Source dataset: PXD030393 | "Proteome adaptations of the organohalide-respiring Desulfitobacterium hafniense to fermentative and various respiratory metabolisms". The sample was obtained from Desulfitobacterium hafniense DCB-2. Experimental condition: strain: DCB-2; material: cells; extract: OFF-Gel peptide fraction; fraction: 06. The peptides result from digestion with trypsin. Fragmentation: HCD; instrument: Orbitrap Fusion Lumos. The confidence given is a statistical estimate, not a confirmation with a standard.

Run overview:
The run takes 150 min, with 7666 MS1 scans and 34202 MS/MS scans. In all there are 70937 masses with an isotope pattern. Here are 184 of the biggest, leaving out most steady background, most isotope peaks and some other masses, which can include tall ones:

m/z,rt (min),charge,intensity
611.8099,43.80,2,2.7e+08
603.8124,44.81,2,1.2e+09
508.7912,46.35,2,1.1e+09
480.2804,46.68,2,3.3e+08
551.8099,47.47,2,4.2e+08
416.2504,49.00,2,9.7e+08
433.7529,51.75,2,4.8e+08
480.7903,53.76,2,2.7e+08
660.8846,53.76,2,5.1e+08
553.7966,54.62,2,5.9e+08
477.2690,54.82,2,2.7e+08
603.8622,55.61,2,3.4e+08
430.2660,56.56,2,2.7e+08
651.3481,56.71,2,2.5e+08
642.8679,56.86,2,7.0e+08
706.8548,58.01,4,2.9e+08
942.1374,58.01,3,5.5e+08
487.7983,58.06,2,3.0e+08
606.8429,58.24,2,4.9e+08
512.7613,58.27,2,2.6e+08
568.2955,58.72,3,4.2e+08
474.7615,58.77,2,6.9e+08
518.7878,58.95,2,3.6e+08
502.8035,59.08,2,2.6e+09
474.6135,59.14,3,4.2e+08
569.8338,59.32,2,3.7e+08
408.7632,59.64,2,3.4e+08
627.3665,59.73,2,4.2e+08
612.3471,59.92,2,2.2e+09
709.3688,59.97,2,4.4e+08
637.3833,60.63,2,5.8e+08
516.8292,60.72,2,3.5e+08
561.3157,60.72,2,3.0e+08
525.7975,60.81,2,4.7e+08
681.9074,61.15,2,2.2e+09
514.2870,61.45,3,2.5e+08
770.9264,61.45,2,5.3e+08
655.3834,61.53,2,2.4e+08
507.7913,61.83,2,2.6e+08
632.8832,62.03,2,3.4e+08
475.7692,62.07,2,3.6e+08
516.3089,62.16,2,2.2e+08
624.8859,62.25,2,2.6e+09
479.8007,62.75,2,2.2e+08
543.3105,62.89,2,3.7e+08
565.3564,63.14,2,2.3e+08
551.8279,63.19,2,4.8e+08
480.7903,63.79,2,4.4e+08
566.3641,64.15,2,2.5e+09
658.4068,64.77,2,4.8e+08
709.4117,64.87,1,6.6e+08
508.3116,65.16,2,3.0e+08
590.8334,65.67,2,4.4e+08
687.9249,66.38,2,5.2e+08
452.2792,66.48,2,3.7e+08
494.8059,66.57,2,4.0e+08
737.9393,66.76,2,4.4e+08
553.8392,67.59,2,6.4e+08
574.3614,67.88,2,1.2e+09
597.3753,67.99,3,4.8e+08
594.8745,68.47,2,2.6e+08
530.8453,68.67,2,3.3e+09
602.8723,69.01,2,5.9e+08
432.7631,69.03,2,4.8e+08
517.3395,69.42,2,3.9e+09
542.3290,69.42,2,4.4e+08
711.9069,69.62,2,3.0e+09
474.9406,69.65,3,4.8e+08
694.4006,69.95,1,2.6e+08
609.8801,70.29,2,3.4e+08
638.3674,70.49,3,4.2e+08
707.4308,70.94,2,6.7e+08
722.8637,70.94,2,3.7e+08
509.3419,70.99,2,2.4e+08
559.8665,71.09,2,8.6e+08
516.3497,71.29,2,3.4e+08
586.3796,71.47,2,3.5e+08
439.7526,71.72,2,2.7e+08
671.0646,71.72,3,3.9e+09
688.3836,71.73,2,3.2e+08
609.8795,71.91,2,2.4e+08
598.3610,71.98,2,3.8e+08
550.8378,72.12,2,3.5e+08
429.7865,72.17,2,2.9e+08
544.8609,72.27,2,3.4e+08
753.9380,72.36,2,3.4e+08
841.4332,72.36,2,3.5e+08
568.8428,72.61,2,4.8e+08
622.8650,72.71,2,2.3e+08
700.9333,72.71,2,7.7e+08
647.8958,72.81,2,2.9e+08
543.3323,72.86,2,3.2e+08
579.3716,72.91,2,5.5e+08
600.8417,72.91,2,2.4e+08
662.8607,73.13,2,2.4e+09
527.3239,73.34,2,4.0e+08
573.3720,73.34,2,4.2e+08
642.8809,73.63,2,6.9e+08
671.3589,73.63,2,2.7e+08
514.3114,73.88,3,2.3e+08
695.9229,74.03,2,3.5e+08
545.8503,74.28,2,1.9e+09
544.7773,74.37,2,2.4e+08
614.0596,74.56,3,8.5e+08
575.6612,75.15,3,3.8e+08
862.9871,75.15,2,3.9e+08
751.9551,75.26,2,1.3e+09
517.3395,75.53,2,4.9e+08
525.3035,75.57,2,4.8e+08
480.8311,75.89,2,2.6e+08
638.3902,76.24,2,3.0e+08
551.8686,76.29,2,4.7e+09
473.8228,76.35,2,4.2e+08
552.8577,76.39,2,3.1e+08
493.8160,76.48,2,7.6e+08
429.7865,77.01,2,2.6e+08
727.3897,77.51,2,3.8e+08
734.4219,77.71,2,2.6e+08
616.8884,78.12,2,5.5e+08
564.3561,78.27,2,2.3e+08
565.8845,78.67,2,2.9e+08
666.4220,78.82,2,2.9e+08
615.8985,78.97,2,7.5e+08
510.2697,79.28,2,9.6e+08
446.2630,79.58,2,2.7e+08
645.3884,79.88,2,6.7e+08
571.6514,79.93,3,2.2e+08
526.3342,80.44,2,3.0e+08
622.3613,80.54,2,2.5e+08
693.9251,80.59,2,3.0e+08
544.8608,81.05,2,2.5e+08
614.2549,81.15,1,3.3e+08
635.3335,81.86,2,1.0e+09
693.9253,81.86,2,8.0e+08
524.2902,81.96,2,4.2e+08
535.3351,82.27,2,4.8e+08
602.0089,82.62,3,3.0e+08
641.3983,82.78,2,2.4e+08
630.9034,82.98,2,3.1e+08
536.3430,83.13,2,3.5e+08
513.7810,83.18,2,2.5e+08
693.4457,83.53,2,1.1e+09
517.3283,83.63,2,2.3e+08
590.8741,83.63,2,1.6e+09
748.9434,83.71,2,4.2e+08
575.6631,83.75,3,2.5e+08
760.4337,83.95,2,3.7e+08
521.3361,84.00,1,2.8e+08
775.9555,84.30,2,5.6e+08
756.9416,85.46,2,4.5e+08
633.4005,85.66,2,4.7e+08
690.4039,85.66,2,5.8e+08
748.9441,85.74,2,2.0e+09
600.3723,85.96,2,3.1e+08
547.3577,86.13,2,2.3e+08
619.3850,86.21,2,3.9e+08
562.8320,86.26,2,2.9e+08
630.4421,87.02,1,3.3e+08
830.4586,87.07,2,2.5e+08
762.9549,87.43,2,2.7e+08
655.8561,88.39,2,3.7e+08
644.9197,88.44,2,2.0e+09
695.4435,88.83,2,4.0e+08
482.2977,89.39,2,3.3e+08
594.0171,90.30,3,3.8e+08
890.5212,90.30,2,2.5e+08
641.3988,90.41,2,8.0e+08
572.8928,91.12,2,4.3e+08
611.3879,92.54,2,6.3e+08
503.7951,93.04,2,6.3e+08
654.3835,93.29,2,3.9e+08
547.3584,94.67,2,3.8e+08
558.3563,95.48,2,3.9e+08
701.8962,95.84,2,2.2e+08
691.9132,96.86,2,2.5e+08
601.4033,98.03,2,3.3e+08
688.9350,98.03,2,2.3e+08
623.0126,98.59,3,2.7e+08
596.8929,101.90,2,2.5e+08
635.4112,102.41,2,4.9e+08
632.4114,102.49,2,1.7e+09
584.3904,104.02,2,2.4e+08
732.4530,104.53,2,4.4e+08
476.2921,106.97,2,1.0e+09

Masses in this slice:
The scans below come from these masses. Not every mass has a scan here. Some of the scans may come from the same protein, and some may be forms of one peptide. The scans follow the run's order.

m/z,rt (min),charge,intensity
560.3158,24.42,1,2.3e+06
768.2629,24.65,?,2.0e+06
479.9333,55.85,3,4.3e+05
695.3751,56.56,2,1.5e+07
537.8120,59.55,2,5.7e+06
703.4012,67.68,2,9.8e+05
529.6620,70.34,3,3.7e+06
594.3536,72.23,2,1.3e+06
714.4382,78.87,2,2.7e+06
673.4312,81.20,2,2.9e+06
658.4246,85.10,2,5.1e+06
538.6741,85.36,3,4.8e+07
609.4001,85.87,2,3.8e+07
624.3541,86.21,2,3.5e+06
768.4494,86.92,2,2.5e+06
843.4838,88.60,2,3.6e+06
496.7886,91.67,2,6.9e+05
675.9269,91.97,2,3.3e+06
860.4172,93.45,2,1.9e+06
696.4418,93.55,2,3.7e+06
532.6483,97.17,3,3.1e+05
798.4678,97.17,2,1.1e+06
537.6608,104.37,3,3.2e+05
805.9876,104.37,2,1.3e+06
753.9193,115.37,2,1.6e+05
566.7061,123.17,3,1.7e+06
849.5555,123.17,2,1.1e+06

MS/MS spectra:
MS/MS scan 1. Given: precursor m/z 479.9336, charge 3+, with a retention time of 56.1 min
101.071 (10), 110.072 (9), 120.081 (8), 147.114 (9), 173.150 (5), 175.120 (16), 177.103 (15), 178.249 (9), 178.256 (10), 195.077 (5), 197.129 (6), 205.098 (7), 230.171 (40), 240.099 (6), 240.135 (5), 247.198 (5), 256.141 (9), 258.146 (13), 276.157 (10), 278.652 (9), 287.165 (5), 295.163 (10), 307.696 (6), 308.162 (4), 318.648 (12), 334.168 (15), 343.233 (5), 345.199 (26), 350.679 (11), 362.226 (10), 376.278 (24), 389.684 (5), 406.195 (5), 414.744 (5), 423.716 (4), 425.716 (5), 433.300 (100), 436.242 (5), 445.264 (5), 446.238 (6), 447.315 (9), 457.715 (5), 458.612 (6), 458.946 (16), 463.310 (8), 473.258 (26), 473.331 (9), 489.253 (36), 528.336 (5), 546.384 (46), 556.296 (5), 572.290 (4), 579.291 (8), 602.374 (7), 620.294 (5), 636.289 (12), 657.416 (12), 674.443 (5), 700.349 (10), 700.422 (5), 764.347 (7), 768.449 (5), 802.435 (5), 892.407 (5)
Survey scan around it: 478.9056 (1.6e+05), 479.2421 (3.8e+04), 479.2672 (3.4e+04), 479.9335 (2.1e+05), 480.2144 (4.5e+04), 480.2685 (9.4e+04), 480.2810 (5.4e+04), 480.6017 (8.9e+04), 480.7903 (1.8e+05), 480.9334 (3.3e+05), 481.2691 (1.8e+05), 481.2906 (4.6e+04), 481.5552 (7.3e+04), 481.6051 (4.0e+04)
Proposed sequence: (+229.16)-DQM(+31.99)QQLGK(+229.16)
P(correct): 90%
Protein: Tryptophan--tRNA ligase (Dhaf_3426, B8FPL2)
Annotation: 433.300 y2, 546.384 y3, 230.171 intact tag, 345.199 b1, 473.258 b2, 376.278 y1, 636.289 b3, 657.416 y4-NH3, 101.071 Q immonium, 764.347 b4, 445.264 a2, 674.443 y4, 892.407 b5

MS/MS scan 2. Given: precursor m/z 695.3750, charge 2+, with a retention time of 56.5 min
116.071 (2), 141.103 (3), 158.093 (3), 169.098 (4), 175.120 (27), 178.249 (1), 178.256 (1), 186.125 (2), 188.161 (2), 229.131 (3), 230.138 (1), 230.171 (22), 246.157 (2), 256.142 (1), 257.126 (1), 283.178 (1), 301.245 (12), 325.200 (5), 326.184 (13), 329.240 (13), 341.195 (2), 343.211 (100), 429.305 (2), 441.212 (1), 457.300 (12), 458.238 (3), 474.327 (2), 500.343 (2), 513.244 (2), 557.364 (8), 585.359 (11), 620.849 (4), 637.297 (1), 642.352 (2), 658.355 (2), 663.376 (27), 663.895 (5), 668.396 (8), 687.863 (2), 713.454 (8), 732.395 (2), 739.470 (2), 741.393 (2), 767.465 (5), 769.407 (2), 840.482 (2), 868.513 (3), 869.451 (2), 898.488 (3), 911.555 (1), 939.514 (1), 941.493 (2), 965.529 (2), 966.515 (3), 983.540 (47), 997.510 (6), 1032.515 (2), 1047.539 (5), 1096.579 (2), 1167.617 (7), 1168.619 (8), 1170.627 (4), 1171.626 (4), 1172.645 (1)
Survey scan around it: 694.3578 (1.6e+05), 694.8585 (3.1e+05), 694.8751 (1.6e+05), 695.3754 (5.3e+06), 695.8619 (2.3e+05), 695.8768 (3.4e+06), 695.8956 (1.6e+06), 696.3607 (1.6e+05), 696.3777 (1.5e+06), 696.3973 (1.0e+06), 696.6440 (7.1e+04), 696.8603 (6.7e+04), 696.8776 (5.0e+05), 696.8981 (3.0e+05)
Proposed sequence: (+229.16)-VQQM(+15.99)VTDPAR
P(correct): 99%
Protein: Tryptophan--tRNA ligase (Dhaf_3426, B8FPL2)
Annotation: 343.211 y3, 983.540 b7-CH4SO, 175.120 y1, 663.376 prec-CH4SO++, 230.171 intact tag, 326.184 y3-NH3, 329.240 b1, 457.300 b2, 301.245 a1, 585.359 b3, 668.396 b4-CH4SO, 557.364 a3, 997.510 y9-CH4SO, 767.465 b5-CH4SO, 1047.539 b7, 325.200 y3-H2O, 169.098 int PA, 229.131 y2-NH3, 158.093 y1-NH3, 458.238 y4, 868.513 b6-CH4SO, 141.103 int PA-CO, 732.395 b4, 429.305 a2, 869.451 y8-CH4SO, 741.393 y7-CH4SO, 658.355 y6, 246.157 y2, 257.126 int QQ, 441.212 y4-NH3

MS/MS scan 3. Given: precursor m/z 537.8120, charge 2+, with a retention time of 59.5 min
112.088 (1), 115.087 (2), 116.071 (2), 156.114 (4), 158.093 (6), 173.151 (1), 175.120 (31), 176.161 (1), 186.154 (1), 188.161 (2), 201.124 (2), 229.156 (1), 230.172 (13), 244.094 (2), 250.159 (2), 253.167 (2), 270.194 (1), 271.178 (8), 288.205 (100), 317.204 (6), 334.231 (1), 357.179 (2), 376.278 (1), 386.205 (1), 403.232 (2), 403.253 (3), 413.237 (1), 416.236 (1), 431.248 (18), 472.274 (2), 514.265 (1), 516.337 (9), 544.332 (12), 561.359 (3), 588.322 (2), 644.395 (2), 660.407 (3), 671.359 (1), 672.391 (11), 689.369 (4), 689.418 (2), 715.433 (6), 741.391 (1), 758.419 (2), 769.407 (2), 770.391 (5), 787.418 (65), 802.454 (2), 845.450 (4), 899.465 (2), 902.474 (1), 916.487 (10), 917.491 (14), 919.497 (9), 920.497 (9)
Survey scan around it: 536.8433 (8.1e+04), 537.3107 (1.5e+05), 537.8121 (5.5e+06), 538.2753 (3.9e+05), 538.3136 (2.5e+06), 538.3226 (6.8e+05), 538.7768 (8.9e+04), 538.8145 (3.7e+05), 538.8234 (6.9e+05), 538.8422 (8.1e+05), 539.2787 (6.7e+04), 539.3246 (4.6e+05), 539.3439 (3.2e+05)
Proposed sequence: (+229.16)-SNLQDIR
P(correct): 99%
Protein: histidine kinase (Dhaf_2790, B8FX95)
Annotation: 288.205 y2, 787.418 b5, 175.120 y1, 431.248 b2, 230.172 intact tag, 544.332 b3, 672.391 b4, 516.337 a3, 271.178 y2-NH3, 317.204 b1, 158.093 y1-NH3, 770.391 b5-NH3, 403.253 a2, 644.395 a4, 758.419 y6, 769.407 b5-H2O, 244.094 int QD, 357.179 int LQD, 403.232 y3, 270.194 y2-H2O, 112.088 R-NH3 immonium, 386.205 y3-NH3, 741.391 y6-NH3, 514.265 y4-NH3, 413.237 b2-H2O

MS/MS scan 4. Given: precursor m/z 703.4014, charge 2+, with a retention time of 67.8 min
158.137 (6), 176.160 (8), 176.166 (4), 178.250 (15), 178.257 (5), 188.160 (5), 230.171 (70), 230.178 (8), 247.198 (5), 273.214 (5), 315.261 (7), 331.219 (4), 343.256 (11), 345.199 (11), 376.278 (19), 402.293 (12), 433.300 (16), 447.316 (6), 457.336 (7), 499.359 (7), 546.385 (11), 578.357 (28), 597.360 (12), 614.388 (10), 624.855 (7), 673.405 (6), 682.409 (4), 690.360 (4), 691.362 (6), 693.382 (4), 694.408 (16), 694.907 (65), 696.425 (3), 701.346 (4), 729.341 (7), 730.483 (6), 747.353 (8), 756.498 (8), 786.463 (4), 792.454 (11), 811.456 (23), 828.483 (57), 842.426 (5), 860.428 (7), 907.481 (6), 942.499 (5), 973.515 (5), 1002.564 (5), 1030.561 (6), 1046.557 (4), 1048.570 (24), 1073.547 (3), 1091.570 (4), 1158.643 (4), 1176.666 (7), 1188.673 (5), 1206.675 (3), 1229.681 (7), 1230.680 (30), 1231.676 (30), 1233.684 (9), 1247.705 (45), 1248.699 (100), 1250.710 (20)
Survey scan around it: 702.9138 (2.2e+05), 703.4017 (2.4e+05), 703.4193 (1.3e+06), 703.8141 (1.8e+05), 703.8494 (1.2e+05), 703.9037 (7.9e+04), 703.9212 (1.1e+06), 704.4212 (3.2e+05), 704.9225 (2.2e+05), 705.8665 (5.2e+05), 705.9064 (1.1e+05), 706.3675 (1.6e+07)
Against scan 1, the neutral mass is about 31.99 Da lighter. Recurring here: scan 1's b1, y1, y2 and y3.
Proposed sequence: (+229.16)-DQMQQLGK(+229.16)
P(correct): 90%
Protein: Tryptophan--tRNA ligase (Dhaf_3426, B8FPL2)
Annotation: 230.171 intact tag, 376.278 y1, 433.300 y2, 345.199 b1, 546.385 y3

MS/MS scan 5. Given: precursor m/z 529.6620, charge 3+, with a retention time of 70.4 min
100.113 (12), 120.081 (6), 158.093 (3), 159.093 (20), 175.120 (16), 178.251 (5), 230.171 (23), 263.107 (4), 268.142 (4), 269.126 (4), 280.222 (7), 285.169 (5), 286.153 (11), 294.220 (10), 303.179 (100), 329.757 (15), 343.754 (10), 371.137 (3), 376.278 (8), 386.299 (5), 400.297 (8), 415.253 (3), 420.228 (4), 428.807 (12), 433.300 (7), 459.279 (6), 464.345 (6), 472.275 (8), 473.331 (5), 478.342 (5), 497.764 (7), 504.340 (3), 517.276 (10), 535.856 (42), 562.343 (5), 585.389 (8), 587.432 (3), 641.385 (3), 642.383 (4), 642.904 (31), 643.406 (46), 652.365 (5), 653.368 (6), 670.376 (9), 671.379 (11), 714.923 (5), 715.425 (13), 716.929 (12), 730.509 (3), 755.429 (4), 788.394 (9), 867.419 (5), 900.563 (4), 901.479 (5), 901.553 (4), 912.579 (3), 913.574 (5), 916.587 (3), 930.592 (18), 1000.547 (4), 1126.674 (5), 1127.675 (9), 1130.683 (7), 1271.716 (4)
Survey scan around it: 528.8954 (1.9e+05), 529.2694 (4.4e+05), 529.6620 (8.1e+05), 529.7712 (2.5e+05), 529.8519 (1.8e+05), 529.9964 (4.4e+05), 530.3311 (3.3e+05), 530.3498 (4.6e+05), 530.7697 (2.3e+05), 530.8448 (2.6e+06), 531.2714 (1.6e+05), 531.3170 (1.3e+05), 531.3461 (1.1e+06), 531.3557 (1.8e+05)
Proposed sequence: (+229.16)-K(+229.16)VIGVDVDQR
P(correct): 99%
Protein: Basic membrane lipoprotein (Dhaf_2259, B8FSS9)
Annotation: 303.179 y2, 643.406 b8++ isotope, 535.856 b6++, 642.904 b8++, 230.171 intact tag, 175.120 y1, 428.807 b4++, 286.153 y2-NH3, 517.276 y4, 294.220 b1++, 343.754 b2++, 788.394 y7, 400.297 b3++, 585.389 b7++, 901.479 y8, 285.169 y2-H2O, 478.342 b5++, 1000.547 y9, 587.432 b1, 158.093 y1-NH3

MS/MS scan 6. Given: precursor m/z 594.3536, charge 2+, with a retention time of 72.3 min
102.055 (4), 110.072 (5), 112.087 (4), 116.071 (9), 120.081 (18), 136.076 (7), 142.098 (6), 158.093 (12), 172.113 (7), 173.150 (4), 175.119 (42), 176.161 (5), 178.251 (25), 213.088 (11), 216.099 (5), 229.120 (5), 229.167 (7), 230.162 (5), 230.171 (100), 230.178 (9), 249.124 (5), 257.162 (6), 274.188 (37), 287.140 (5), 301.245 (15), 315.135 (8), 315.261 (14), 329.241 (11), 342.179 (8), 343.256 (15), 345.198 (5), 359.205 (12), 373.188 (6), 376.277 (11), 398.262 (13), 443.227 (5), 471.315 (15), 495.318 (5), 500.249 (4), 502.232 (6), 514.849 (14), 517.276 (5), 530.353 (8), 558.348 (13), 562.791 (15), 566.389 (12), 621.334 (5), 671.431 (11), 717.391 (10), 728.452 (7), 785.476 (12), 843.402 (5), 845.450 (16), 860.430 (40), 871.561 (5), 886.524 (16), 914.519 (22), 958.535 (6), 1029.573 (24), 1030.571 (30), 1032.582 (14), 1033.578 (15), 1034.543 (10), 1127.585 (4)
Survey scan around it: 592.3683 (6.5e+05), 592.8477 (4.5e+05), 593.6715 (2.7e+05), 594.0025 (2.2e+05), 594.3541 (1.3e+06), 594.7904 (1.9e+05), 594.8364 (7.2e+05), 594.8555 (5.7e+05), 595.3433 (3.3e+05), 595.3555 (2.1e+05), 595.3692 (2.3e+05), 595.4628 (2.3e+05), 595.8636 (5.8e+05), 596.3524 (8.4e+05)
Proposed sequence: (+229.16)-IQSLGGEVR
P(correct): 99%
Protein: FAD dependent oxidoreductase (Dhaf_0834, B8FX11)
Annotation: 230.171 intact tag, 175.119 y1, 274.188 y2, 914.519 b7, 886.524 a7, 845.450 y8, 471.315 b2, 343.256 b1, 315.261 a1, 558.348 b3, 158.093 y1-NH3, 785.476 b6, 671.431 b4, 717.391 y7, 530.353 a3, 728.452 b5, 257.162 y2-NH3, 517.276 y5, 443.227 y4-NH3, 112.087 R-NH3 immonium, 102.055 E immonium, 500.249 y5-NH3

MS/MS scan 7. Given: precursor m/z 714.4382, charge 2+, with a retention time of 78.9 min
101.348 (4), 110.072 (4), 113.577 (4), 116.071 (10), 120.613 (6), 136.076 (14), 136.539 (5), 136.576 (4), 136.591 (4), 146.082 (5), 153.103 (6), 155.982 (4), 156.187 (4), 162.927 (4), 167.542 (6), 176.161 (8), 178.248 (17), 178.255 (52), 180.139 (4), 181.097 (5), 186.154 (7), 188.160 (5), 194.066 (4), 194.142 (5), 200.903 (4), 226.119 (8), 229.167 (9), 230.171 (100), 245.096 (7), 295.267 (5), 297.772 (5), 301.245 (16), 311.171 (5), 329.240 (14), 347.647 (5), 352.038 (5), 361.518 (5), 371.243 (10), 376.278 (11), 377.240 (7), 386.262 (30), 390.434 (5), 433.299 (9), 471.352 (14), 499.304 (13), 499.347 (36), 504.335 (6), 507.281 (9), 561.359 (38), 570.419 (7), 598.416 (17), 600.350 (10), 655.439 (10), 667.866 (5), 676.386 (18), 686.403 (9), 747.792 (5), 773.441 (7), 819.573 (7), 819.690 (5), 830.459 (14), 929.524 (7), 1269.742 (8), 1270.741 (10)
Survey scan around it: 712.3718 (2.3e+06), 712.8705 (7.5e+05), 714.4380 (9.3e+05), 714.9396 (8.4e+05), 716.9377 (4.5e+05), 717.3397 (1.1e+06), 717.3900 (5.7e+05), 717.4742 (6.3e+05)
Proposed sequence: (+229.16)-VGLVGPN(+0.98)GAGK(+229.16)
P(correct): 99%
Protein: ABC transporter related (Dhaf_2470, B8FU84)
Annotation: 230.171 intact tag, 561.359 y4, 499.347 b3, 386.262 b2, 676.386 y5, 598.416 b4, 301.245 a1, 830.459 y7, 329.240 b1, 471.352 a3, 376.278 y1, 655.439 b5, 433.299 y2, 773.441 y6, 570.419 a4, 929.524 y8, 504.335 y3

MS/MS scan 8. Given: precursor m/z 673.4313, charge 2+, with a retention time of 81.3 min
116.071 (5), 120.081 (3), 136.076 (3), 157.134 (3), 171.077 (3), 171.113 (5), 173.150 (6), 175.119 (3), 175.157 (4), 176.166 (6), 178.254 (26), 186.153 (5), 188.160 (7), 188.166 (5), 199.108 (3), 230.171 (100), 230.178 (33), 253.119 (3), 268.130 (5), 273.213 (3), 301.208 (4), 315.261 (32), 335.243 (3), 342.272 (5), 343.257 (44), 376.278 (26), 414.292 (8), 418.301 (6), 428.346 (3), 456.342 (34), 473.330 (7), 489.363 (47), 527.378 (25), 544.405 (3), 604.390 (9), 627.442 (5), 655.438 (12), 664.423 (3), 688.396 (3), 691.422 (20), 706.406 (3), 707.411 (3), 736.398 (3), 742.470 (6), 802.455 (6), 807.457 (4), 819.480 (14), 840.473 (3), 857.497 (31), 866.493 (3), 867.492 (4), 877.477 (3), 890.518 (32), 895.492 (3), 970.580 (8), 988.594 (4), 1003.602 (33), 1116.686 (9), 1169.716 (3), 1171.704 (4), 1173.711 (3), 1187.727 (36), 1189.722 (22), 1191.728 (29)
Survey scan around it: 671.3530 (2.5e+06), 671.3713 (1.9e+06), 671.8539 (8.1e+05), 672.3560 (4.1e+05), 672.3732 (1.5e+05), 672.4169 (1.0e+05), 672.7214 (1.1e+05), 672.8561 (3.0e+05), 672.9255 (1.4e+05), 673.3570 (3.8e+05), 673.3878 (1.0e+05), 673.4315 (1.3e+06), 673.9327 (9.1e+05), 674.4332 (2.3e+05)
Proposed sequence: (+229.16)-IIAQSDLK(+229.16)
P(correct): 99%
Protein: Probable butyrate:acetyl-CoA coenzyme A-transferase (Dhaf_2858, B8FXG2)
Annotation: 230.171 intact tag, 489.363 y2, 343.257 b1, 456.342 b2, 1003.602 y7, 315.261 a1, 890.518 y6, 857.497 b6, 376.278 y1, 527.378 b3, 691.422 y4, 819.480 y5, 655.438 b4, 604.390 y3, 970.580 b7, 742.470 b5, 802.455 y5-NH3, 627.442 a4, 664.423 prec-H2O++, 428.346 a2, 840.473 b6-NH3

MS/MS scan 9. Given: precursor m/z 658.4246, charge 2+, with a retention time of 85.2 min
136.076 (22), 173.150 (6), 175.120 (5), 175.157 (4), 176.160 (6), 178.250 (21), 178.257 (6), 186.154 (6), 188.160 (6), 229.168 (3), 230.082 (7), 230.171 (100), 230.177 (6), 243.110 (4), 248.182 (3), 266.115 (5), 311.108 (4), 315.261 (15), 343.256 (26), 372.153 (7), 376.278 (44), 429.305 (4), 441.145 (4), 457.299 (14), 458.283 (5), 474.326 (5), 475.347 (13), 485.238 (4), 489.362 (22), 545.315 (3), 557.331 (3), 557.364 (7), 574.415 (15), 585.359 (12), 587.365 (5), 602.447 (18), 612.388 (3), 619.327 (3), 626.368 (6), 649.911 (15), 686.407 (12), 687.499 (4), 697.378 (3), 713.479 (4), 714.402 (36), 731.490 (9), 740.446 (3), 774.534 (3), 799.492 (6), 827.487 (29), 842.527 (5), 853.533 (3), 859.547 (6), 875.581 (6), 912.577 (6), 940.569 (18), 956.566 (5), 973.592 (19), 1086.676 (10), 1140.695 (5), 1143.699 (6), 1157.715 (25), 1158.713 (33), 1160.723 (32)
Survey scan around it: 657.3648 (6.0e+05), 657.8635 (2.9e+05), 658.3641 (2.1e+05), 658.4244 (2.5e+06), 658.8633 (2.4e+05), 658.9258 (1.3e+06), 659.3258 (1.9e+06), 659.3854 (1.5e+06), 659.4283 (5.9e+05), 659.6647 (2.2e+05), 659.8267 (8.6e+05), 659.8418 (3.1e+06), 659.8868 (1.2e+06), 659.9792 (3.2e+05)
Proposed sequence: (+229.16)-LNQELLK(+229.16)
P(correct): 99%
Protein: Lysine 2,3-aminomutase YodO family protein (Dhaf_1337, B8G275)
Annotation: 230.171 intact tag, 376.278 y1, 714.402 b4, 827.487 b5, 343.256 b1, 489.362 y2, 973.592 y6, 940.569 b6, 602.447 y3, 649.911 prec-NH3++, 315.261 a1, 457.299 b2, 585.359 b3, 686.407 a4, 731.490 y4, 557.364 a3, 372.153 int NQE, 799.492 a5, 859.547 y5, 912.577 a6, 956.566 y6-NH3, 842.527 y5-NH3, 485.238 int NQEL, 243.110 int NQ, 429.305 a2, 713.479 y4-H2O, 697.378 b4-NH3

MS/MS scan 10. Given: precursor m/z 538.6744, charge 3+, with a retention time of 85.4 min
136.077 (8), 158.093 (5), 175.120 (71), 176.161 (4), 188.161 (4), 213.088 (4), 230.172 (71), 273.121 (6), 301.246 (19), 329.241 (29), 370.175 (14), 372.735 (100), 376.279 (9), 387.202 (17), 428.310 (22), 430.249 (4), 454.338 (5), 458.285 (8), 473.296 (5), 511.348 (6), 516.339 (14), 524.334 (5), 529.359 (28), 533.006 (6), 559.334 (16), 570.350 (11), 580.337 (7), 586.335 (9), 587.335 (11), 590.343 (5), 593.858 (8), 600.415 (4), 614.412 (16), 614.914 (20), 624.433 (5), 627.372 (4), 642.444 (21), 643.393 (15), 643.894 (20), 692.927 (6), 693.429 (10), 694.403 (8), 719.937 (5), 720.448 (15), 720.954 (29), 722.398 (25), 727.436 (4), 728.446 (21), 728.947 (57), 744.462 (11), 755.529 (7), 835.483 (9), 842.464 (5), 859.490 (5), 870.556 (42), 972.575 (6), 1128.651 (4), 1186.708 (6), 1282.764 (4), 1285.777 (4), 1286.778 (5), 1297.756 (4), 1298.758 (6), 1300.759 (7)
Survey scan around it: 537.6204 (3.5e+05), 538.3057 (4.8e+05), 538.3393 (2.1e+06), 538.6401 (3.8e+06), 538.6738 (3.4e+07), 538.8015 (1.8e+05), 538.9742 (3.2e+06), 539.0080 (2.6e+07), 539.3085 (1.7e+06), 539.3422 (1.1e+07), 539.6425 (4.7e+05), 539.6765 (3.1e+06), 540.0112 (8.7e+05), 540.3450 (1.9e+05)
Proposed sequence: (+229.16)-VVTLLDK(+229.16)PDR
P(correct): 99%
Protein: Hypoxanthine phosphoribosyltransferase (Dhaf_1437, B8FNW6)
Annotation: 372.735 y4++, 230.172 intact tag, 175.120 y1, 870.556 b6, 329.241 b1, 529.359 b3, 428.310 b2, 642.444 b4, 614.914 b7++ isotope, 643.894 y9++ isotope, 301.246 a1, 387.202 y3, 614.412 b7++, 720.448 b9++, 643.393 y9++, 370.175 y3-NH3, 744.462 y4, 570.350 int DK(+229.16)P, 593.858 y8++, 755.529 b5, 511.348 b3-H2O, 273.121 y2-NH3, 1186.708 y8, 972.575 y6, 859.490 y5, 473.296 int DK(+229.16), 624.433 b4-H2O, 158.093 y1-NH3, 1286.778 y9 isotope, 842.464 y5-NH3, 727.436 y4-NH3, 213.088 int PD, 430.249 y5++, 1285.777 y9

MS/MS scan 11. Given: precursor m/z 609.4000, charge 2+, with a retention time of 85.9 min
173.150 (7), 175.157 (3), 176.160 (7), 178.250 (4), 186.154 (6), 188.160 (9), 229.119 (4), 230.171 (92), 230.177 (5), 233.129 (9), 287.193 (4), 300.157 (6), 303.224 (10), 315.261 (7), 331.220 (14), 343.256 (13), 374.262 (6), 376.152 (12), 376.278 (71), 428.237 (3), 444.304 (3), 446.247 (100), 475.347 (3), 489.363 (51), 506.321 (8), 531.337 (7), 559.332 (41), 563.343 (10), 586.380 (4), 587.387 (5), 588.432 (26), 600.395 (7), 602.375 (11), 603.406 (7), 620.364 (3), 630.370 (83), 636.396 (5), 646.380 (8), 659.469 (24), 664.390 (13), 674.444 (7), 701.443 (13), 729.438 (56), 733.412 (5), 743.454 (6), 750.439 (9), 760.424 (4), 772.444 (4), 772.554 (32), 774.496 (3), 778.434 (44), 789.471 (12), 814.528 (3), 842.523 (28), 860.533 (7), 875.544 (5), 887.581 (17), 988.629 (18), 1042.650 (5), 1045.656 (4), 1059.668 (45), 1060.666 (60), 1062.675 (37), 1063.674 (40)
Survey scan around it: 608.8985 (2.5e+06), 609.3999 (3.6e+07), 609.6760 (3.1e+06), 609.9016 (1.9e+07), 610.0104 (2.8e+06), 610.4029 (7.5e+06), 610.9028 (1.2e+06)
Proposed sequence: (+229.16)-TDLAVLK(+229.16)
P(correct): 90%
Competing matches: (+229.16)-TDIAVLK(+229.16), 5%
Protein: 2-alkenal reductase (Dhaf_4915, B8G0H3)
Annotation, assuming the first: 446.247 b2, 230.171 intact tag, 630.370 b4, 376.278 y1, 729.438 b5, 489.363 y2, 559.332 b3, 772.554 y5, 842.523 b6, 588.432 y3, 659.469 y4, 887.581 y6, 331.220 b1, 701.443 a5, 602.375 a4, 303.224 a1, 600.395 prec-H2O++, 531.337 a3, 300.157 int DLA, 229.119 int DL, 814.528 a6, 428.237 b2-H2O

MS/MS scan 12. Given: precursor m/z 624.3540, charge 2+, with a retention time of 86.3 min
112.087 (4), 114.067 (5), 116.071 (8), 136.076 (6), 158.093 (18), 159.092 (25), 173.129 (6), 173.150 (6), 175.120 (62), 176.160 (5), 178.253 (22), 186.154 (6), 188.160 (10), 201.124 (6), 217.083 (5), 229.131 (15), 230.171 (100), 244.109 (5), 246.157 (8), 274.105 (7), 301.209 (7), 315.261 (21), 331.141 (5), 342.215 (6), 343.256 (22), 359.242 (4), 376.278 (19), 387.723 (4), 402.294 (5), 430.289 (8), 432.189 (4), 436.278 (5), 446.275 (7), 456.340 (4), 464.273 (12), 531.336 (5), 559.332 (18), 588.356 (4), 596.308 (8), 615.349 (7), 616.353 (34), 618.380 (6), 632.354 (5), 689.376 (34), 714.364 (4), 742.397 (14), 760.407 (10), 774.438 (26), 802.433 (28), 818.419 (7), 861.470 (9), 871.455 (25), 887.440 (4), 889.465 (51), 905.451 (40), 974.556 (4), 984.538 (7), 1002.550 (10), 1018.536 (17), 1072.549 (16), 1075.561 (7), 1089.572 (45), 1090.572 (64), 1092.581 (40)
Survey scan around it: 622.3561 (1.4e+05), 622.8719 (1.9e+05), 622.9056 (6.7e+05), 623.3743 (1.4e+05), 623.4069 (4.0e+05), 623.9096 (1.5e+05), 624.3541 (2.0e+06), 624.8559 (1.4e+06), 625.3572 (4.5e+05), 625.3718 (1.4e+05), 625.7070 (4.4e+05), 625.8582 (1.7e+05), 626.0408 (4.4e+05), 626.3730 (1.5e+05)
Proposed sequence: (+229.16)-LSEGWSLAR
P(correct): 99%
Protein: Transcription antitermination protein NusB (nusB, B8FQ61)
Annotation: 230.171 intact tag, 175.120 y1, 889.465 b6, 905.451 y8, 616.353 b4, 689.376 y6, 802.433 b5, 774.438 a5, 871.455 b6-H2O, 159.092 W immonium, 343.256 b1, 315.261 a1, 559.332 b3, 158.093 y1-NH3, 229.131 y2-NH3, 1002.550 b7, 861.470 a6, 430.289 b2, 246.157 y2, 446.275 y4, 274.105 int SEG, 818.419 y7, 984.538 b7-H2O, 615.349 prec-H2O++, 173.129 int SL-CO, 342.215 y3-NH3, 201.124 int SL, 531.336 a3, 632.354 y5, 244.109 int GW, 217.083 int SE, 402.294 a2, 331.141 int GWS, 887.440 y8-H2O, 974.556 a7, 588.356 a4, 359.242 y3, 112.087 R-NH3 immonium

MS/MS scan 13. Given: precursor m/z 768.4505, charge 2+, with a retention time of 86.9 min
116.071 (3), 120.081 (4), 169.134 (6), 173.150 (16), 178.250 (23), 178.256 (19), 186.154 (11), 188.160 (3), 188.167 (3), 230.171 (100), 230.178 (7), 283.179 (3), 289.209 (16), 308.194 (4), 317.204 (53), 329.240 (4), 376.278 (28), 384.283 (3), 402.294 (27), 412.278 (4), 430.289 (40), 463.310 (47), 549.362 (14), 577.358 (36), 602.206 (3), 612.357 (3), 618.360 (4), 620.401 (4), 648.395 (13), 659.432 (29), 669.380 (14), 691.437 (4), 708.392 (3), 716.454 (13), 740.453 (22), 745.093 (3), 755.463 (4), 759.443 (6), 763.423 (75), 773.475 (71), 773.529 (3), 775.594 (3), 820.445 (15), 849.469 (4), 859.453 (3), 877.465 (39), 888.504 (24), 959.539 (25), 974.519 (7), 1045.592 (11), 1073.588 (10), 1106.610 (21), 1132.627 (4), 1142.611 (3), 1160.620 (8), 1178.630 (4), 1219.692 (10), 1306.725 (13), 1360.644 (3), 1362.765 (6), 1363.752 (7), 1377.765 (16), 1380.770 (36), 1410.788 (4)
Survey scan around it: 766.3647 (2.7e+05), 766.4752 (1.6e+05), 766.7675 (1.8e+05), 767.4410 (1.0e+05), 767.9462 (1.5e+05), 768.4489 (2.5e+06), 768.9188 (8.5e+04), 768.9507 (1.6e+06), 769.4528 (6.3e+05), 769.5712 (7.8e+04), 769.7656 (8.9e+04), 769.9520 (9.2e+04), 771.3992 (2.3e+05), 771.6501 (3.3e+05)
Proposed sequence: (+229.16)-SLFADGGPVSK(+229.16)
P(correct): 99%
Protein: Molybdopterin oxidoreductase (Dhaf_1950, B8FR75)
Annotation: 230.171 intact tag, 763.423 b5, 773.475 y6, 317.204 b1, 463.310 y2, 430.289 b2, 877.465 b7, 577.358 b3, 659.432 y4, 376.278 y1, 402.294 a2, 959.539 y8, 888.504 y7, 1106.610 y9, 289.209 a1, 820.445 b6, 549.362 a3, 716.454 y5, 648.395 b4, 1045.592 a9, 1073.588 b9, 1219.692 y10, 1160.620 b10, 974.519 b8, 759.443 prec-H2O++, 849.469 a7, 620.401 a4, 412.278 b2-H2O, 120.081 F immonium, 755.463 y6-H2O, 1132.627 a10, 859.453 b7-H2O, 1142.611 b10-H2O

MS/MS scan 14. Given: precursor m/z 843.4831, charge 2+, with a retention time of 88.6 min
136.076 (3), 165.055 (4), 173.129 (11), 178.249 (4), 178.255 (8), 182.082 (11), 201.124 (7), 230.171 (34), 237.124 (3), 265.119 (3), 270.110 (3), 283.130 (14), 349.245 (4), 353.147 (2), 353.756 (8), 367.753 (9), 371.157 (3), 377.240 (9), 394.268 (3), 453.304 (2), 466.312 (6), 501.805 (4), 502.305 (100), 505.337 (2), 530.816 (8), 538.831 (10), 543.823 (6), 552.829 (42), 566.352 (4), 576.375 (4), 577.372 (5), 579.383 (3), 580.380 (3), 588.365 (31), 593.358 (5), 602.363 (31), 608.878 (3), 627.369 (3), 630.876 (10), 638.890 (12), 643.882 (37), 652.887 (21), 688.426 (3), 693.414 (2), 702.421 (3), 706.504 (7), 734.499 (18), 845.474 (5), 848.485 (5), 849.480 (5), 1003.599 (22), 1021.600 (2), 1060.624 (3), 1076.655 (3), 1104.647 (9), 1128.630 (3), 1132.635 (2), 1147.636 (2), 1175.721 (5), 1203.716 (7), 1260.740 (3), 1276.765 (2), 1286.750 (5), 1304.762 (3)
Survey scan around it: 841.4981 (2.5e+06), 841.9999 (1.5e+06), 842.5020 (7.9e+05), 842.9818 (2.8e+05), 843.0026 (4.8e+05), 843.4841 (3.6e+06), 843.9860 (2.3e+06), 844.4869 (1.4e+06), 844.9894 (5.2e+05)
Proposed sequence: (+229.16)-FK(+229.16)PGDTVTVTY
P(correct): 99%
Protein: 2-alkenal reductase (Dhaf_4915, B8G0H3)
Annotation: 502.305 b5++, 552.829 b6++, 643.882 b8-H2O++, 230.171 intact tag, 602.363 b7++, 1003.599 b5, 652.887 b8++, 734.499 b2, 283.130 y2, 182.082 y1, 173.129 int TV-CO, 377.240 b1, 1104.647 b6, 706.504 a2, 1203.716 b7, 201.124 int TV, 543.823 b6-H2O++, 1175.721 a7, 1286.750 b8-H2O, 593.358 b7-H2O++, 349.245 a1, 265.119 y2-H2O, 270.110 int PGD, 1076.655 a6, 1304.762 b8, 371.157 int PGDT, 136.076 Y immonium, 627.369 int K(+229.16)PGD, 702.421 b9++, 1276.765 a8, 693.414 b9-H2O++

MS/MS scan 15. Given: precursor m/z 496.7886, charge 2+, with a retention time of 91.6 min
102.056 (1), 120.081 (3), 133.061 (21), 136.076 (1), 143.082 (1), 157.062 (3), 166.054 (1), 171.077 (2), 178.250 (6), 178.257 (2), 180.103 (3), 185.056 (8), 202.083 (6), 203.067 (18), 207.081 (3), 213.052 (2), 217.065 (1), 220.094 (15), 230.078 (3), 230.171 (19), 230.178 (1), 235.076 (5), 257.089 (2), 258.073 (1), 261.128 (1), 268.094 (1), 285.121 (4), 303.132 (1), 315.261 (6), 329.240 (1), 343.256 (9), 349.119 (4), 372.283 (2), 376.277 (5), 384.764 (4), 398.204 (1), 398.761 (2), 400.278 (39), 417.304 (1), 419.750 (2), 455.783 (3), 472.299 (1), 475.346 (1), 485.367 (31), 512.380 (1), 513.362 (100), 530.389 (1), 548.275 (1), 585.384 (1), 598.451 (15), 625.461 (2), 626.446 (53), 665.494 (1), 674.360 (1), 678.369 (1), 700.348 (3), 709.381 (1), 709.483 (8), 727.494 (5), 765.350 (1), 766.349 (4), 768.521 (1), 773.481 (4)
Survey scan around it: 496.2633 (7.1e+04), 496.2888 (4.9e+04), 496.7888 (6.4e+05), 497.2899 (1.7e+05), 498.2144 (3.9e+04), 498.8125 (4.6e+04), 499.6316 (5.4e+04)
Proposed sequence: (+229.16)-LGLIM(+15.99)SN
P(correct): 99%
Protein: histidine kinase (Dhaf_2790, B8FX95)
Annotation: 513.362 b3, 626.446 b4, 400.278 b2, 485.367 a3, 133.061 y1, 230.171 intact tag, 203.067 y2-NH3, 598.451 a4, 220.094 y2, 343.256 b1, 709.483 b5-CH4SO, 315.261 a1, 202.083 y2-H2O, 235.076 int M(+15.99)S, 773.481 b5, 349.119 y3-H2O, 207.081 int M(+15.99)S-CO, 372.283 a2, 261.128 int IM(+15.99), 303.132 y3-CH4SO, 217.065 int M(+15.99)S-H2O

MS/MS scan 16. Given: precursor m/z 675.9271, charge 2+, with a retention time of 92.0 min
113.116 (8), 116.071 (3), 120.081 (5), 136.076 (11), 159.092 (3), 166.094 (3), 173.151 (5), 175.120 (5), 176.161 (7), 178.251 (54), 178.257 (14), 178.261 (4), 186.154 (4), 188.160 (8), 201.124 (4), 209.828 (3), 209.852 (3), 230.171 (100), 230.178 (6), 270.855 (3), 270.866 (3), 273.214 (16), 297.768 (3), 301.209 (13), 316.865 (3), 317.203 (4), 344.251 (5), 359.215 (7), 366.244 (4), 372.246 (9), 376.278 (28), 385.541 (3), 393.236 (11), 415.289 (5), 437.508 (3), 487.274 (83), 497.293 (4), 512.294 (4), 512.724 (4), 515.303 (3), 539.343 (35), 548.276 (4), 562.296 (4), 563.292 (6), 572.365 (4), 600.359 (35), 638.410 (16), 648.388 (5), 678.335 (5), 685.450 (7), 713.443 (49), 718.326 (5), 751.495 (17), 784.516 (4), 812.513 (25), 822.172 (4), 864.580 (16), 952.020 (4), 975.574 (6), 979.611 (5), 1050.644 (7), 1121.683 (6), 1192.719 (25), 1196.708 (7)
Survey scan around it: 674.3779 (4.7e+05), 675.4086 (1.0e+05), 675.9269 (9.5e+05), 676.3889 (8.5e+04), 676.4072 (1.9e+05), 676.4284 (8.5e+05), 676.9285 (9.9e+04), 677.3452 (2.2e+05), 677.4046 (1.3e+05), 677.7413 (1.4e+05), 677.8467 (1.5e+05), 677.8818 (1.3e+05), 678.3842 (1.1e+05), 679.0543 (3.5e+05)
Proposed sequence: (+229.16)-AADILVYK(+229.16)
P(correct): 99%
Protein: Tryptophan--tRNA ligase (Dhaf_3426, B8FPL2)
Annotation: 230.171 intact tag, 487.274 b3, 713.443 b5, 600.359 b4, 539.343 y2, 376.278 y1, 812.513 b6, 751.495 y4, 273.214 a1, 864.580 y5, 638.410 y3, 301.209 b1, 136.076 Y immonium, 372.246 b2, 1050.644 y7, 685.450 a5, 975.574 b7, 344.251 a2, 979.611 y6, 572.365 a4, 784.516 a6

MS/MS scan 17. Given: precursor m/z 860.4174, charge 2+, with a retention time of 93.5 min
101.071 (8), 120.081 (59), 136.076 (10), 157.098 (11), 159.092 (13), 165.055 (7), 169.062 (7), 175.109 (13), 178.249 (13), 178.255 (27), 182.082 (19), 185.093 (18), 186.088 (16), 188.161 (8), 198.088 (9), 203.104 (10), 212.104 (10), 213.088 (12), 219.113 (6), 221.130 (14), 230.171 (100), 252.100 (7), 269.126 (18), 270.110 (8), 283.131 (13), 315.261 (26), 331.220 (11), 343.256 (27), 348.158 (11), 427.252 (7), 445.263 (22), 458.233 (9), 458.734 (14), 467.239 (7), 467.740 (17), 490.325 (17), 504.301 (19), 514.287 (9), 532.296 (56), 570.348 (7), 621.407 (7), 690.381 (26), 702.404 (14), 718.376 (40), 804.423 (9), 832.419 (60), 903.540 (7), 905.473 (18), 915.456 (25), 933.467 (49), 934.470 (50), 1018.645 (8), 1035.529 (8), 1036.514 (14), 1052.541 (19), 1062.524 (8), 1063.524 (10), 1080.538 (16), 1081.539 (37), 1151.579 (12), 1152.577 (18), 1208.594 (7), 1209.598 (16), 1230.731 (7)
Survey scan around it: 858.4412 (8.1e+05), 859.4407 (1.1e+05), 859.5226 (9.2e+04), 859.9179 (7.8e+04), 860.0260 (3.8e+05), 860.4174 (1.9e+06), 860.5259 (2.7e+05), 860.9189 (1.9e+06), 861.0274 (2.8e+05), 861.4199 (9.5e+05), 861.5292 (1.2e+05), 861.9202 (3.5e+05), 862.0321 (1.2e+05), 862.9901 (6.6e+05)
Proposed sequence: (+229.16)-TNSWNTFAGQTTY
P(correct): 99%
Protein: Basic membrane lipoprotein (Dhaf_2259, B8FSS9)
Annotation: 230.171 intact tag, 832.419 b5, 120.081 F immonium, 532.296 b3, 934.470 b6 isotope, 933.467 b6, 718.376 b4, 690.381 a4, 915.456 b6-H2O, 445.263 b2, 1052.541 a7, 182.082 y1, 504.301 a3, 905.473 a6, 1080.538 b7, 283.131 y2, 159.092 W immonium, 1151.579 b8, 331.220 b1, 136.076 Y immonium, 1063.524 b7-H2O isotope, 804.423 a5, 514.287 b3-H2O, 101.071 Q immonium, 1062.524 b7-H2O, 427.252 b2-H2O, 1208.594 b9

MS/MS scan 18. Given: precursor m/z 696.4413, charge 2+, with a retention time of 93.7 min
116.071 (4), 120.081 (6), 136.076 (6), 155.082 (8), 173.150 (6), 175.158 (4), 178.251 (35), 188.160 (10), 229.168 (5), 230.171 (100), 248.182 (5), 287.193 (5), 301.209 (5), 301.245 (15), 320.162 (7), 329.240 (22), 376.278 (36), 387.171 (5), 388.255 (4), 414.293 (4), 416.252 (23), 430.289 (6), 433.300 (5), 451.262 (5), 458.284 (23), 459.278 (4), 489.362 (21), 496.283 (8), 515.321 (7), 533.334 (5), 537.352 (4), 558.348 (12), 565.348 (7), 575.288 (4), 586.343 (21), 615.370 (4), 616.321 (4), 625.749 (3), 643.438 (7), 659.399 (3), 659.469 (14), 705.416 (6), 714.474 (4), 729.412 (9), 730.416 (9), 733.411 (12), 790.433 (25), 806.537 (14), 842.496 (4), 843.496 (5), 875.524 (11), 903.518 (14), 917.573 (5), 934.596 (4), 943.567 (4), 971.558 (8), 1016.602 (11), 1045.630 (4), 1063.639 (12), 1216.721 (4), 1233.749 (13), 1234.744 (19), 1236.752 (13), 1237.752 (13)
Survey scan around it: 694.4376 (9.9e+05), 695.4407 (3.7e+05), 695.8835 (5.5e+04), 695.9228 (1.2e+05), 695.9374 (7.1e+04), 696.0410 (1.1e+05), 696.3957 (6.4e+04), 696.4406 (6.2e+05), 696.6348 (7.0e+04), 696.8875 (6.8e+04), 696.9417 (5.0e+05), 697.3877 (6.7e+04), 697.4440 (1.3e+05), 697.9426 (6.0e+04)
Proposed sequence: (+229.16)-VEQFGIIK(+229.16)
P(correct): 99%
Protein: Uncharacterized protein (Dhaf_3009, B8FYV9)
Annotation: 230.171 intact tag, 376.278 y1, 790.433 b5, 458.284 b2, 329.240 b1, 586.343 b3, 489.362 y2, 301.245 a1, 659.469 y4, 903.518 b6, 806.537 y5, 1063.639 y7, 558.348 a3, 733.411 b4, 1016.602 b7, 875.524 a6, 120.081 F immonium, 705.416 a4, 430.289 a2, 917.573 y6-NH3, 934.596 y6, 1045.630 y7-H2O

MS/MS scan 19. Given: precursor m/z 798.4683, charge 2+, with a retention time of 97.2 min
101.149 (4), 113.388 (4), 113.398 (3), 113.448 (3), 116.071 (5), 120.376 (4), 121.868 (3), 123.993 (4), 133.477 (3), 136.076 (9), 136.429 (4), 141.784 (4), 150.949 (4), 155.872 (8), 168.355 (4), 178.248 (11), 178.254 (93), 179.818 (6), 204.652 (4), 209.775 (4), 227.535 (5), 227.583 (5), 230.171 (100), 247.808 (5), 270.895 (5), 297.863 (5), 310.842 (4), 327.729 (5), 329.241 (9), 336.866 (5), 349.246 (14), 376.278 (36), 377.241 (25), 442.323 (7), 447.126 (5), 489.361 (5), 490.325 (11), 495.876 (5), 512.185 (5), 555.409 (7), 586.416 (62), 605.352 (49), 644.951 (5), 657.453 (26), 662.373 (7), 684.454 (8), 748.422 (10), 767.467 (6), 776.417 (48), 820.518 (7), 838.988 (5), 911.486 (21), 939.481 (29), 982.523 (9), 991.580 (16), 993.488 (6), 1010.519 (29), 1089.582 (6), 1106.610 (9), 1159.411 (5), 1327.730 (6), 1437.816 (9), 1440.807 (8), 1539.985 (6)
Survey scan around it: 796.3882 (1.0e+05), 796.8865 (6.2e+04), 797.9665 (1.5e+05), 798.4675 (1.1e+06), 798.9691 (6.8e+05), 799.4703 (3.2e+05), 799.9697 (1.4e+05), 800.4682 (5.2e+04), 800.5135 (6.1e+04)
Proposed sequence: (+229.16)-FLDGNYAPIK(+229.16)
P(correct): 99%
Protein: AAA ATPase (Dhaf_2031, B8FRF3)
Annotation: 230.171 intact tag, 586.416 y3, 605.352 b3, 776.417 b5, 376.278 y1, 939.481 b6, 1010.519 b7, 657.453 y4, 377.241 b1, 911.486 a6, 991.580 y7, 349.246 a1, 490.325 b2, 748.422 a5, 982.523 a7, 1106.610 y8, 136.076 Y immonium, 662.373 b4, 820.518 y5, 993.488 b7-NH3, 1089.582 y8-NH3, 489.361 y2

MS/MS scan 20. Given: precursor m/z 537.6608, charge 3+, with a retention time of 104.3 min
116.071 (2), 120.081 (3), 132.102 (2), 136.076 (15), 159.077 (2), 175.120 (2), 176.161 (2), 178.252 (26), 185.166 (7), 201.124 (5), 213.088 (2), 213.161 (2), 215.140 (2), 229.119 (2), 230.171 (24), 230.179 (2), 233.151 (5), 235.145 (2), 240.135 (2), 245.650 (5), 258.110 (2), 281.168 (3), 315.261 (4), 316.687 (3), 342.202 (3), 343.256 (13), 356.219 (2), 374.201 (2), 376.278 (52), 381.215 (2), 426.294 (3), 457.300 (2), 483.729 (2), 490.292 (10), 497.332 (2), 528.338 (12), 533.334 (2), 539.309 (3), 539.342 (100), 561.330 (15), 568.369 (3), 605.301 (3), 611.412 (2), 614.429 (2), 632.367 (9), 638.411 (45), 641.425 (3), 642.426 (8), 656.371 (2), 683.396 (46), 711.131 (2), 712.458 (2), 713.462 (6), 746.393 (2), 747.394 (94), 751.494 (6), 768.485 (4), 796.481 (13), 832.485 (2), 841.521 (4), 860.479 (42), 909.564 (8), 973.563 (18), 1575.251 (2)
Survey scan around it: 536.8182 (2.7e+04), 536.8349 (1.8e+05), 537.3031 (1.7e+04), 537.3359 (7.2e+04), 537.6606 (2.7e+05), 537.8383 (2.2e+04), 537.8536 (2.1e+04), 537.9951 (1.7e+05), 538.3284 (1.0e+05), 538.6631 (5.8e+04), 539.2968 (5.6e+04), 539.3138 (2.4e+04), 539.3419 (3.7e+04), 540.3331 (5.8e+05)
Relative to scan 16, this peptide measures about 260.12 Da heavier. Shared peaks include that scan's y1, y2, y3 and y4. Moved by the same mass: that scan's b1 to 561.330 (b3 here), b2 to 632.367 (b4 here), b3 to 747.394 (b5 here), b4 to 860.479 (b6 here), b5 to 973.563 (b7 here).
Proposed sequence: (+229.16)-LM(+15.99)AADILVYK(+229.16)
P(correct): 99%
Protein: Tryptophan--tRNA ligase (Dhaf_3426, B8FPL2)
Annotation: 539.342 y2, 747.394 b5, 376.278 y1, 683.396 b5-CH4SO, 638.411 y3, 860.479 b6, 230.171 intact tag, 973.563 b7, 561.330 b3, 136.076 Y immonium, 796.481 b6-CH4SO, 343.256 b1, 490.292 b2, 632.367 b4, 909.564 b7-CH4SO, 185.166 int LV-CO, 751.494 y4, 201.124 int DI-CO, 315.261 a1, 342.202 int DIL, 426.294 b2-CH4SO, 568.369 b4-CH4SO, 832.485 a6, 497.332 b3-CH4SO, 258.110 int AAD, 533.334 a3, 229.119 int DI, 213.161 int LV

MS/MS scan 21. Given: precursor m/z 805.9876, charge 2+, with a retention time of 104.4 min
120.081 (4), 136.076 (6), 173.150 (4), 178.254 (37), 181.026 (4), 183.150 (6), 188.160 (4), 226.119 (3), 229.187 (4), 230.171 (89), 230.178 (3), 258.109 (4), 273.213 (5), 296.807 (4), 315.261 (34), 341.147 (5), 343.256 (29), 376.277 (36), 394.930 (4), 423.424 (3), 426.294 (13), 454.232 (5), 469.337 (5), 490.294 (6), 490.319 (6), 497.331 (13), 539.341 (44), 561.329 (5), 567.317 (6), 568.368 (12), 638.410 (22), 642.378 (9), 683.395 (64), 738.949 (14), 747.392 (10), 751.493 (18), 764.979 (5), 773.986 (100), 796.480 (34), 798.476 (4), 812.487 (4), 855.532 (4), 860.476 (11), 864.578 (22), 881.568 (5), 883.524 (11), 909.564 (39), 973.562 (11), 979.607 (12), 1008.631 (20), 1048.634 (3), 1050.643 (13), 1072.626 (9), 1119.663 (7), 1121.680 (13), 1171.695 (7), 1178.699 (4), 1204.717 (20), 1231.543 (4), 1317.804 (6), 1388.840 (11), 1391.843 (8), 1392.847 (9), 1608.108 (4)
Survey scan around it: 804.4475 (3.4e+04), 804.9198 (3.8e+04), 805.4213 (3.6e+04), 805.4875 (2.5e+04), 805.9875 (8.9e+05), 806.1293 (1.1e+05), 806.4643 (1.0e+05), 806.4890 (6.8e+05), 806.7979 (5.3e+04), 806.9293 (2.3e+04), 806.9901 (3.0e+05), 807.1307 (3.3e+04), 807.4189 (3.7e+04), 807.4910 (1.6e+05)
The same neutral mass as scan 20, at another charge and at about the same time. The peaks in common include scan 20's b3, b5, b6, b7, y1, y2, y3 and y4.
Proposed sequence: (+229.16)-LM(+15.99)AADILVYK(+229.16)
P(correct): 99%
Protein: Tryptophan--tRNA ligase (Dhaf_3426, B8FPL2)
Annotation: 773.986 prec-CH4SO++, 230.171 intact tag, 683.395 b5-CH4SO, 539.341 y2, 909.564 b7-CH4SO, 376.277 y1, 315.261 a1, 796.480 b6-CH4SO, 343.256 b1, 864.578 y5, 638.410 y3, 1204.717 y9-CH4SO, 1008.631 b8-CH4SO, 751.493 y4, 426.294 b2-CH4SO, 1121.680 y8, 497.331 b3-CH4SO, 1050.643 y7, 979.607 y6, 568.368 b4-CH4SO, 973.562 b7, 860.476 b6, 747.392 b5, 1072.626 b8, 1171.695 b9-CH4SO, 490.294 b2, 136.076 Y immonium, 561.329 b3, 258.109 int AAD

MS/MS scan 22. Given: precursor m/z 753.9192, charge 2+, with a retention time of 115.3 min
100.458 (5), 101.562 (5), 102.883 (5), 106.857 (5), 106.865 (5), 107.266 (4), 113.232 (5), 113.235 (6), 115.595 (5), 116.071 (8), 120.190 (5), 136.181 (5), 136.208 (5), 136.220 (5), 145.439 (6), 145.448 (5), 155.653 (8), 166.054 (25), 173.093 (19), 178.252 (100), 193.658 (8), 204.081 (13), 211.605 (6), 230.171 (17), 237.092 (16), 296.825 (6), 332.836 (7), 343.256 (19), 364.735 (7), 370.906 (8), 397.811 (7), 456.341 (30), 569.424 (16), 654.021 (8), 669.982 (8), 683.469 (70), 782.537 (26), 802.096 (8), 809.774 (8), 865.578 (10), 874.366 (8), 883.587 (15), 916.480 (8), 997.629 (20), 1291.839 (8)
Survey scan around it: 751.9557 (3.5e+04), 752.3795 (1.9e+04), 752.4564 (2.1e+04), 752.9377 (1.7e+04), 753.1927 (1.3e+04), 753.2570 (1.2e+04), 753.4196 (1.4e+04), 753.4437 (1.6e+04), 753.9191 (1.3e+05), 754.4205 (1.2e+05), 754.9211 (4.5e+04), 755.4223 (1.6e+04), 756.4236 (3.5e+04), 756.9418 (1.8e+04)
Proposed sequence: (+229.16)-LIINVTNLC(+57.02)AM(+15.99)
P(correct): 99%
Protein: Lysine 2,3-aminomutase YodO family protein (Dhaf_1337, B8G275)
Annotation: 683.469 b4, 456.341 b2, 782.537 b5, 166.054 y1, 997.629 b7, 173.093 y2-CH4SO, 343.256 b1, 230.171 intact tag, 569.424 b3, 237.092 y2, 883.587 b6, 865.578 b6-H2O

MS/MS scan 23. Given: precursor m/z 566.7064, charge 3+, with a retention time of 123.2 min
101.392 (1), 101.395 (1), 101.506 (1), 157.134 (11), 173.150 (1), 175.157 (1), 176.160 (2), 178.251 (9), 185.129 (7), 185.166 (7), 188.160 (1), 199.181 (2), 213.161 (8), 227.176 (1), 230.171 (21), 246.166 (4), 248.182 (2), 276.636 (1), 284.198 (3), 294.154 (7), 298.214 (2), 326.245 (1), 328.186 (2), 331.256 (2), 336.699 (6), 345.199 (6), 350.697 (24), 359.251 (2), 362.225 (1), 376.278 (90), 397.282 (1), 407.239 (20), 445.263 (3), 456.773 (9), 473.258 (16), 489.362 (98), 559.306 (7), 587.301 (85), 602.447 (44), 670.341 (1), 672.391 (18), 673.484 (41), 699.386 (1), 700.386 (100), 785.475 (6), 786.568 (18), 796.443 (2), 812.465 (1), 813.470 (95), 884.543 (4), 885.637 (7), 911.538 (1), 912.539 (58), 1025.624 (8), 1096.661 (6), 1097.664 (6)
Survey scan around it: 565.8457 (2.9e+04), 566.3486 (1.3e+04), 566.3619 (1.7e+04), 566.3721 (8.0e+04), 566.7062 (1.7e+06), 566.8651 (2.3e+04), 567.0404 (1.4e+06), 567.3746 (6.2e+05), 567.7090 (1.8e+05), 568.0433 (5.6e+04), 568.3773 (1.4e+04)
Proposed sequence: (+229.16)-DQNLLVLAILK(+229.16)
P(correct): 99%
Protein: Hypoxanthine phosphoribosyltransferase (Dhaf_1437, B8FNW6)
Annotation: 700.386 b4, 489.362 y2, 813.470 b5, 376.278 y1, 587.301 b3, 912.539 b6, 602.447 y3, 673.484 y4, 230.171 intact tag, 672.391 a4, 786.568 y5, 473.258 b2, 157.134 int LA-CO, 213.161 int LV, 1025.624 b7, 885.637 y6, 559.306 a3, 185.166 int LV-CO, 185.129 int LA, 1097.664 b8 isotope, 785.475 a5, 1096.661 b8, 345.199 b1, 884.543 a6, 284.198 int VLA, 445.263 a2, 298.214 int LAI, 199.181 int LL-CO, 359.251 y1-NH3, 796.443 b5-NH3, 326.245 int LLV, 397.282 int LVLA, 227.176 int LL

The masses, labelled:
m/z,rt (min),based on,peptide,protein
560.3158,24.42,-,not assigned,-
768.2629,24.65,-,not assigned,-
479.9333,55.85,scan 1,(+229.16)-DQM(+31.99)QQLGK(+229.16),Tryptophan--tRNA ligase (B8FPL2)
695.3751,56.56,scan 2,(+229.16)-VQQM(+15.99)VTDPAR,Tryptophan--tRNA ligase (B8FPL2)
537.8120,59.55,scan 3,(+229.16)-SNLQDIR,histidine kinase (B8FX95)
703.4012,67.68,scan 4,(+229.16)-DQMQQLGK(+229.16),Tryptophan--tRNA ligase (B8FPL2)
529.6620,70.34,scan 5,(+229.16)-K(+229.16)VIGVDVDQR,Basic membrane lipoprotein (B8FSS9)
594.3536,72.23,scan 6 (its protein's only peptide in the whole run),(+229.16)-IQSLGGEVR,FAD dependent oxidoreductase (B8FX11) (rests on one peptide)
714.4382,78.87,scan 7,(+229.16)-VGLVGPN(+0.98)GAGK(+229.16),ABC transporter related (B8FU84)
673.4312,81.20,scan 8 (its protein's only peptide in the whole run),(+229.16)-IIAQSDLK(+229.16),Probable butyrate:acetyl-CoA coenzyme A-transferase (B8FXG2) (rests on one peptide)
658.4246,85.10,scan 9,(+229.16)-LNQELLK(+229.16),"Lysine 2,3-aminomutase YodO family protein (B8G275)"
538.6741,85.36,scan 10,(+229.16)-VVTLLDK(+229.16)PDR,Hypoxanthine phosphoribosyltransferase (B8FNW6)
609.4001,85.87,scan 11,(+229.16)-TDLAVLK(+229.16),2-alkenal reductase (B8G0H3)
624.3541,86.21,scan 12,(+229.16)-LSEGWSLAR,nusB
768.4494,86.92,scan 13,(+229.16)-SLFADGGPVSK(+229.16),Molybdopterin oxidoreductase (B8FR75)
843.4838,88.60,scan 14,(+229.16)-FK(+229.16)PGDTVTVTY,2-alkenal reductase (B8G0H3)
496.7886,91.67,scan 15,(+229.16)-LGLIM(+15.99)SN,histidine kinase (B8FX95)
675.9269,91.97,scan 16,(+229.16)-AADILVYK(+229.16),Tryptophan--tRNA ligase (B8FPL2)
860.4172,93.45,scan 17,(+229.16)-TNSWNTFAGQTTY,Basic membrane lipoprotein (B8FSS9)
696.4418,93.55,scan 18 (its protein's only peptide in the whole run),(+229.16)-VEQFGIIK(+229.16),Uncharacterized protein (B8FYV9) (rests on one peptide)
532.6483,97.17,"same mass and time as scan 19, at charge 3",(+229.16)-FLDGNYAPIK(+229.16),AAA ATPase (B8FRF3)
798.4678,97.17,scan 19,(+229.16)-FLDGNYAPIK(+229.16),AAA ATPase (B8FRF3)
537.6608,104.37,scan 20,(+229.16)-LM(+15.99)AADILVYK(+229.16),Tryptophan--tRNA ligase (B8FPL2)
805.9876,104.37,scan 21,(+229.16)-LM(+15.99)AADILVYK(+229.16),Tryptophan--tRNA ligase (B8FPL2)
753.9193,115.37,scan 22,(+229.16)-LIINVTNLC(+57.02)AM(+15.99),"Lysine 2,3-aminomutase YodO family protein (B8G275)"
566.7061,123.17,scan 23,(+229.16)-DQNLLVLAILK(+229.16),Hypoxanthine phosphoribosyltransferase (B8FNW6)
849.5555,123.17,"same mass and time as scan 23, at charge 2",(+229.16)-DQNLLVLAILK(+229.16),Hypoxanthine phosphoribosyltransferase (B8FNW6)

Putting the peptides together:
- Scans 1, 2, 4, 16, 20 and 21: 4 peptides of Tryptophan--tRNA ligase (Dhaf_3426, B8FPL2). These scans cover residues 111-118, 135-144 and 218-227 of its 326 residues.
- Scans 3 and 15: 2 peptides of histidine kinase (Dhaf_2790, B8FX95). These scans cover residues 20-26 and 238-244 of its 393 residues.
- Scans 5 and 17: 2 peptides of Basic membrane lipoprotein (Dhaf_2259, B8FSS9). These scans cover residues 265-274 and 302-314 of its 394 residues.
- Scans 9 and 22: 2 peptides of Lysine 2,3-aminomutase YodO family protein (Dhaf_1337, B8G275). These scans cover residues 162-172 and 320-326 of its 413 residues.
- Scans 10 and 23: 2 peptides of Hypoxanthine phosphoribosyltransferase (Dhaf_1437, B8FNW6). These scans cover residues 32-42 and 124-133 of its 181 residues.
- Scans 11 and 14: 2 peptides of 2-alkenal reductase (Dhaf_4915, B8G0H3). These scans cover residues 159-165 and 356-366 of its 385 residues.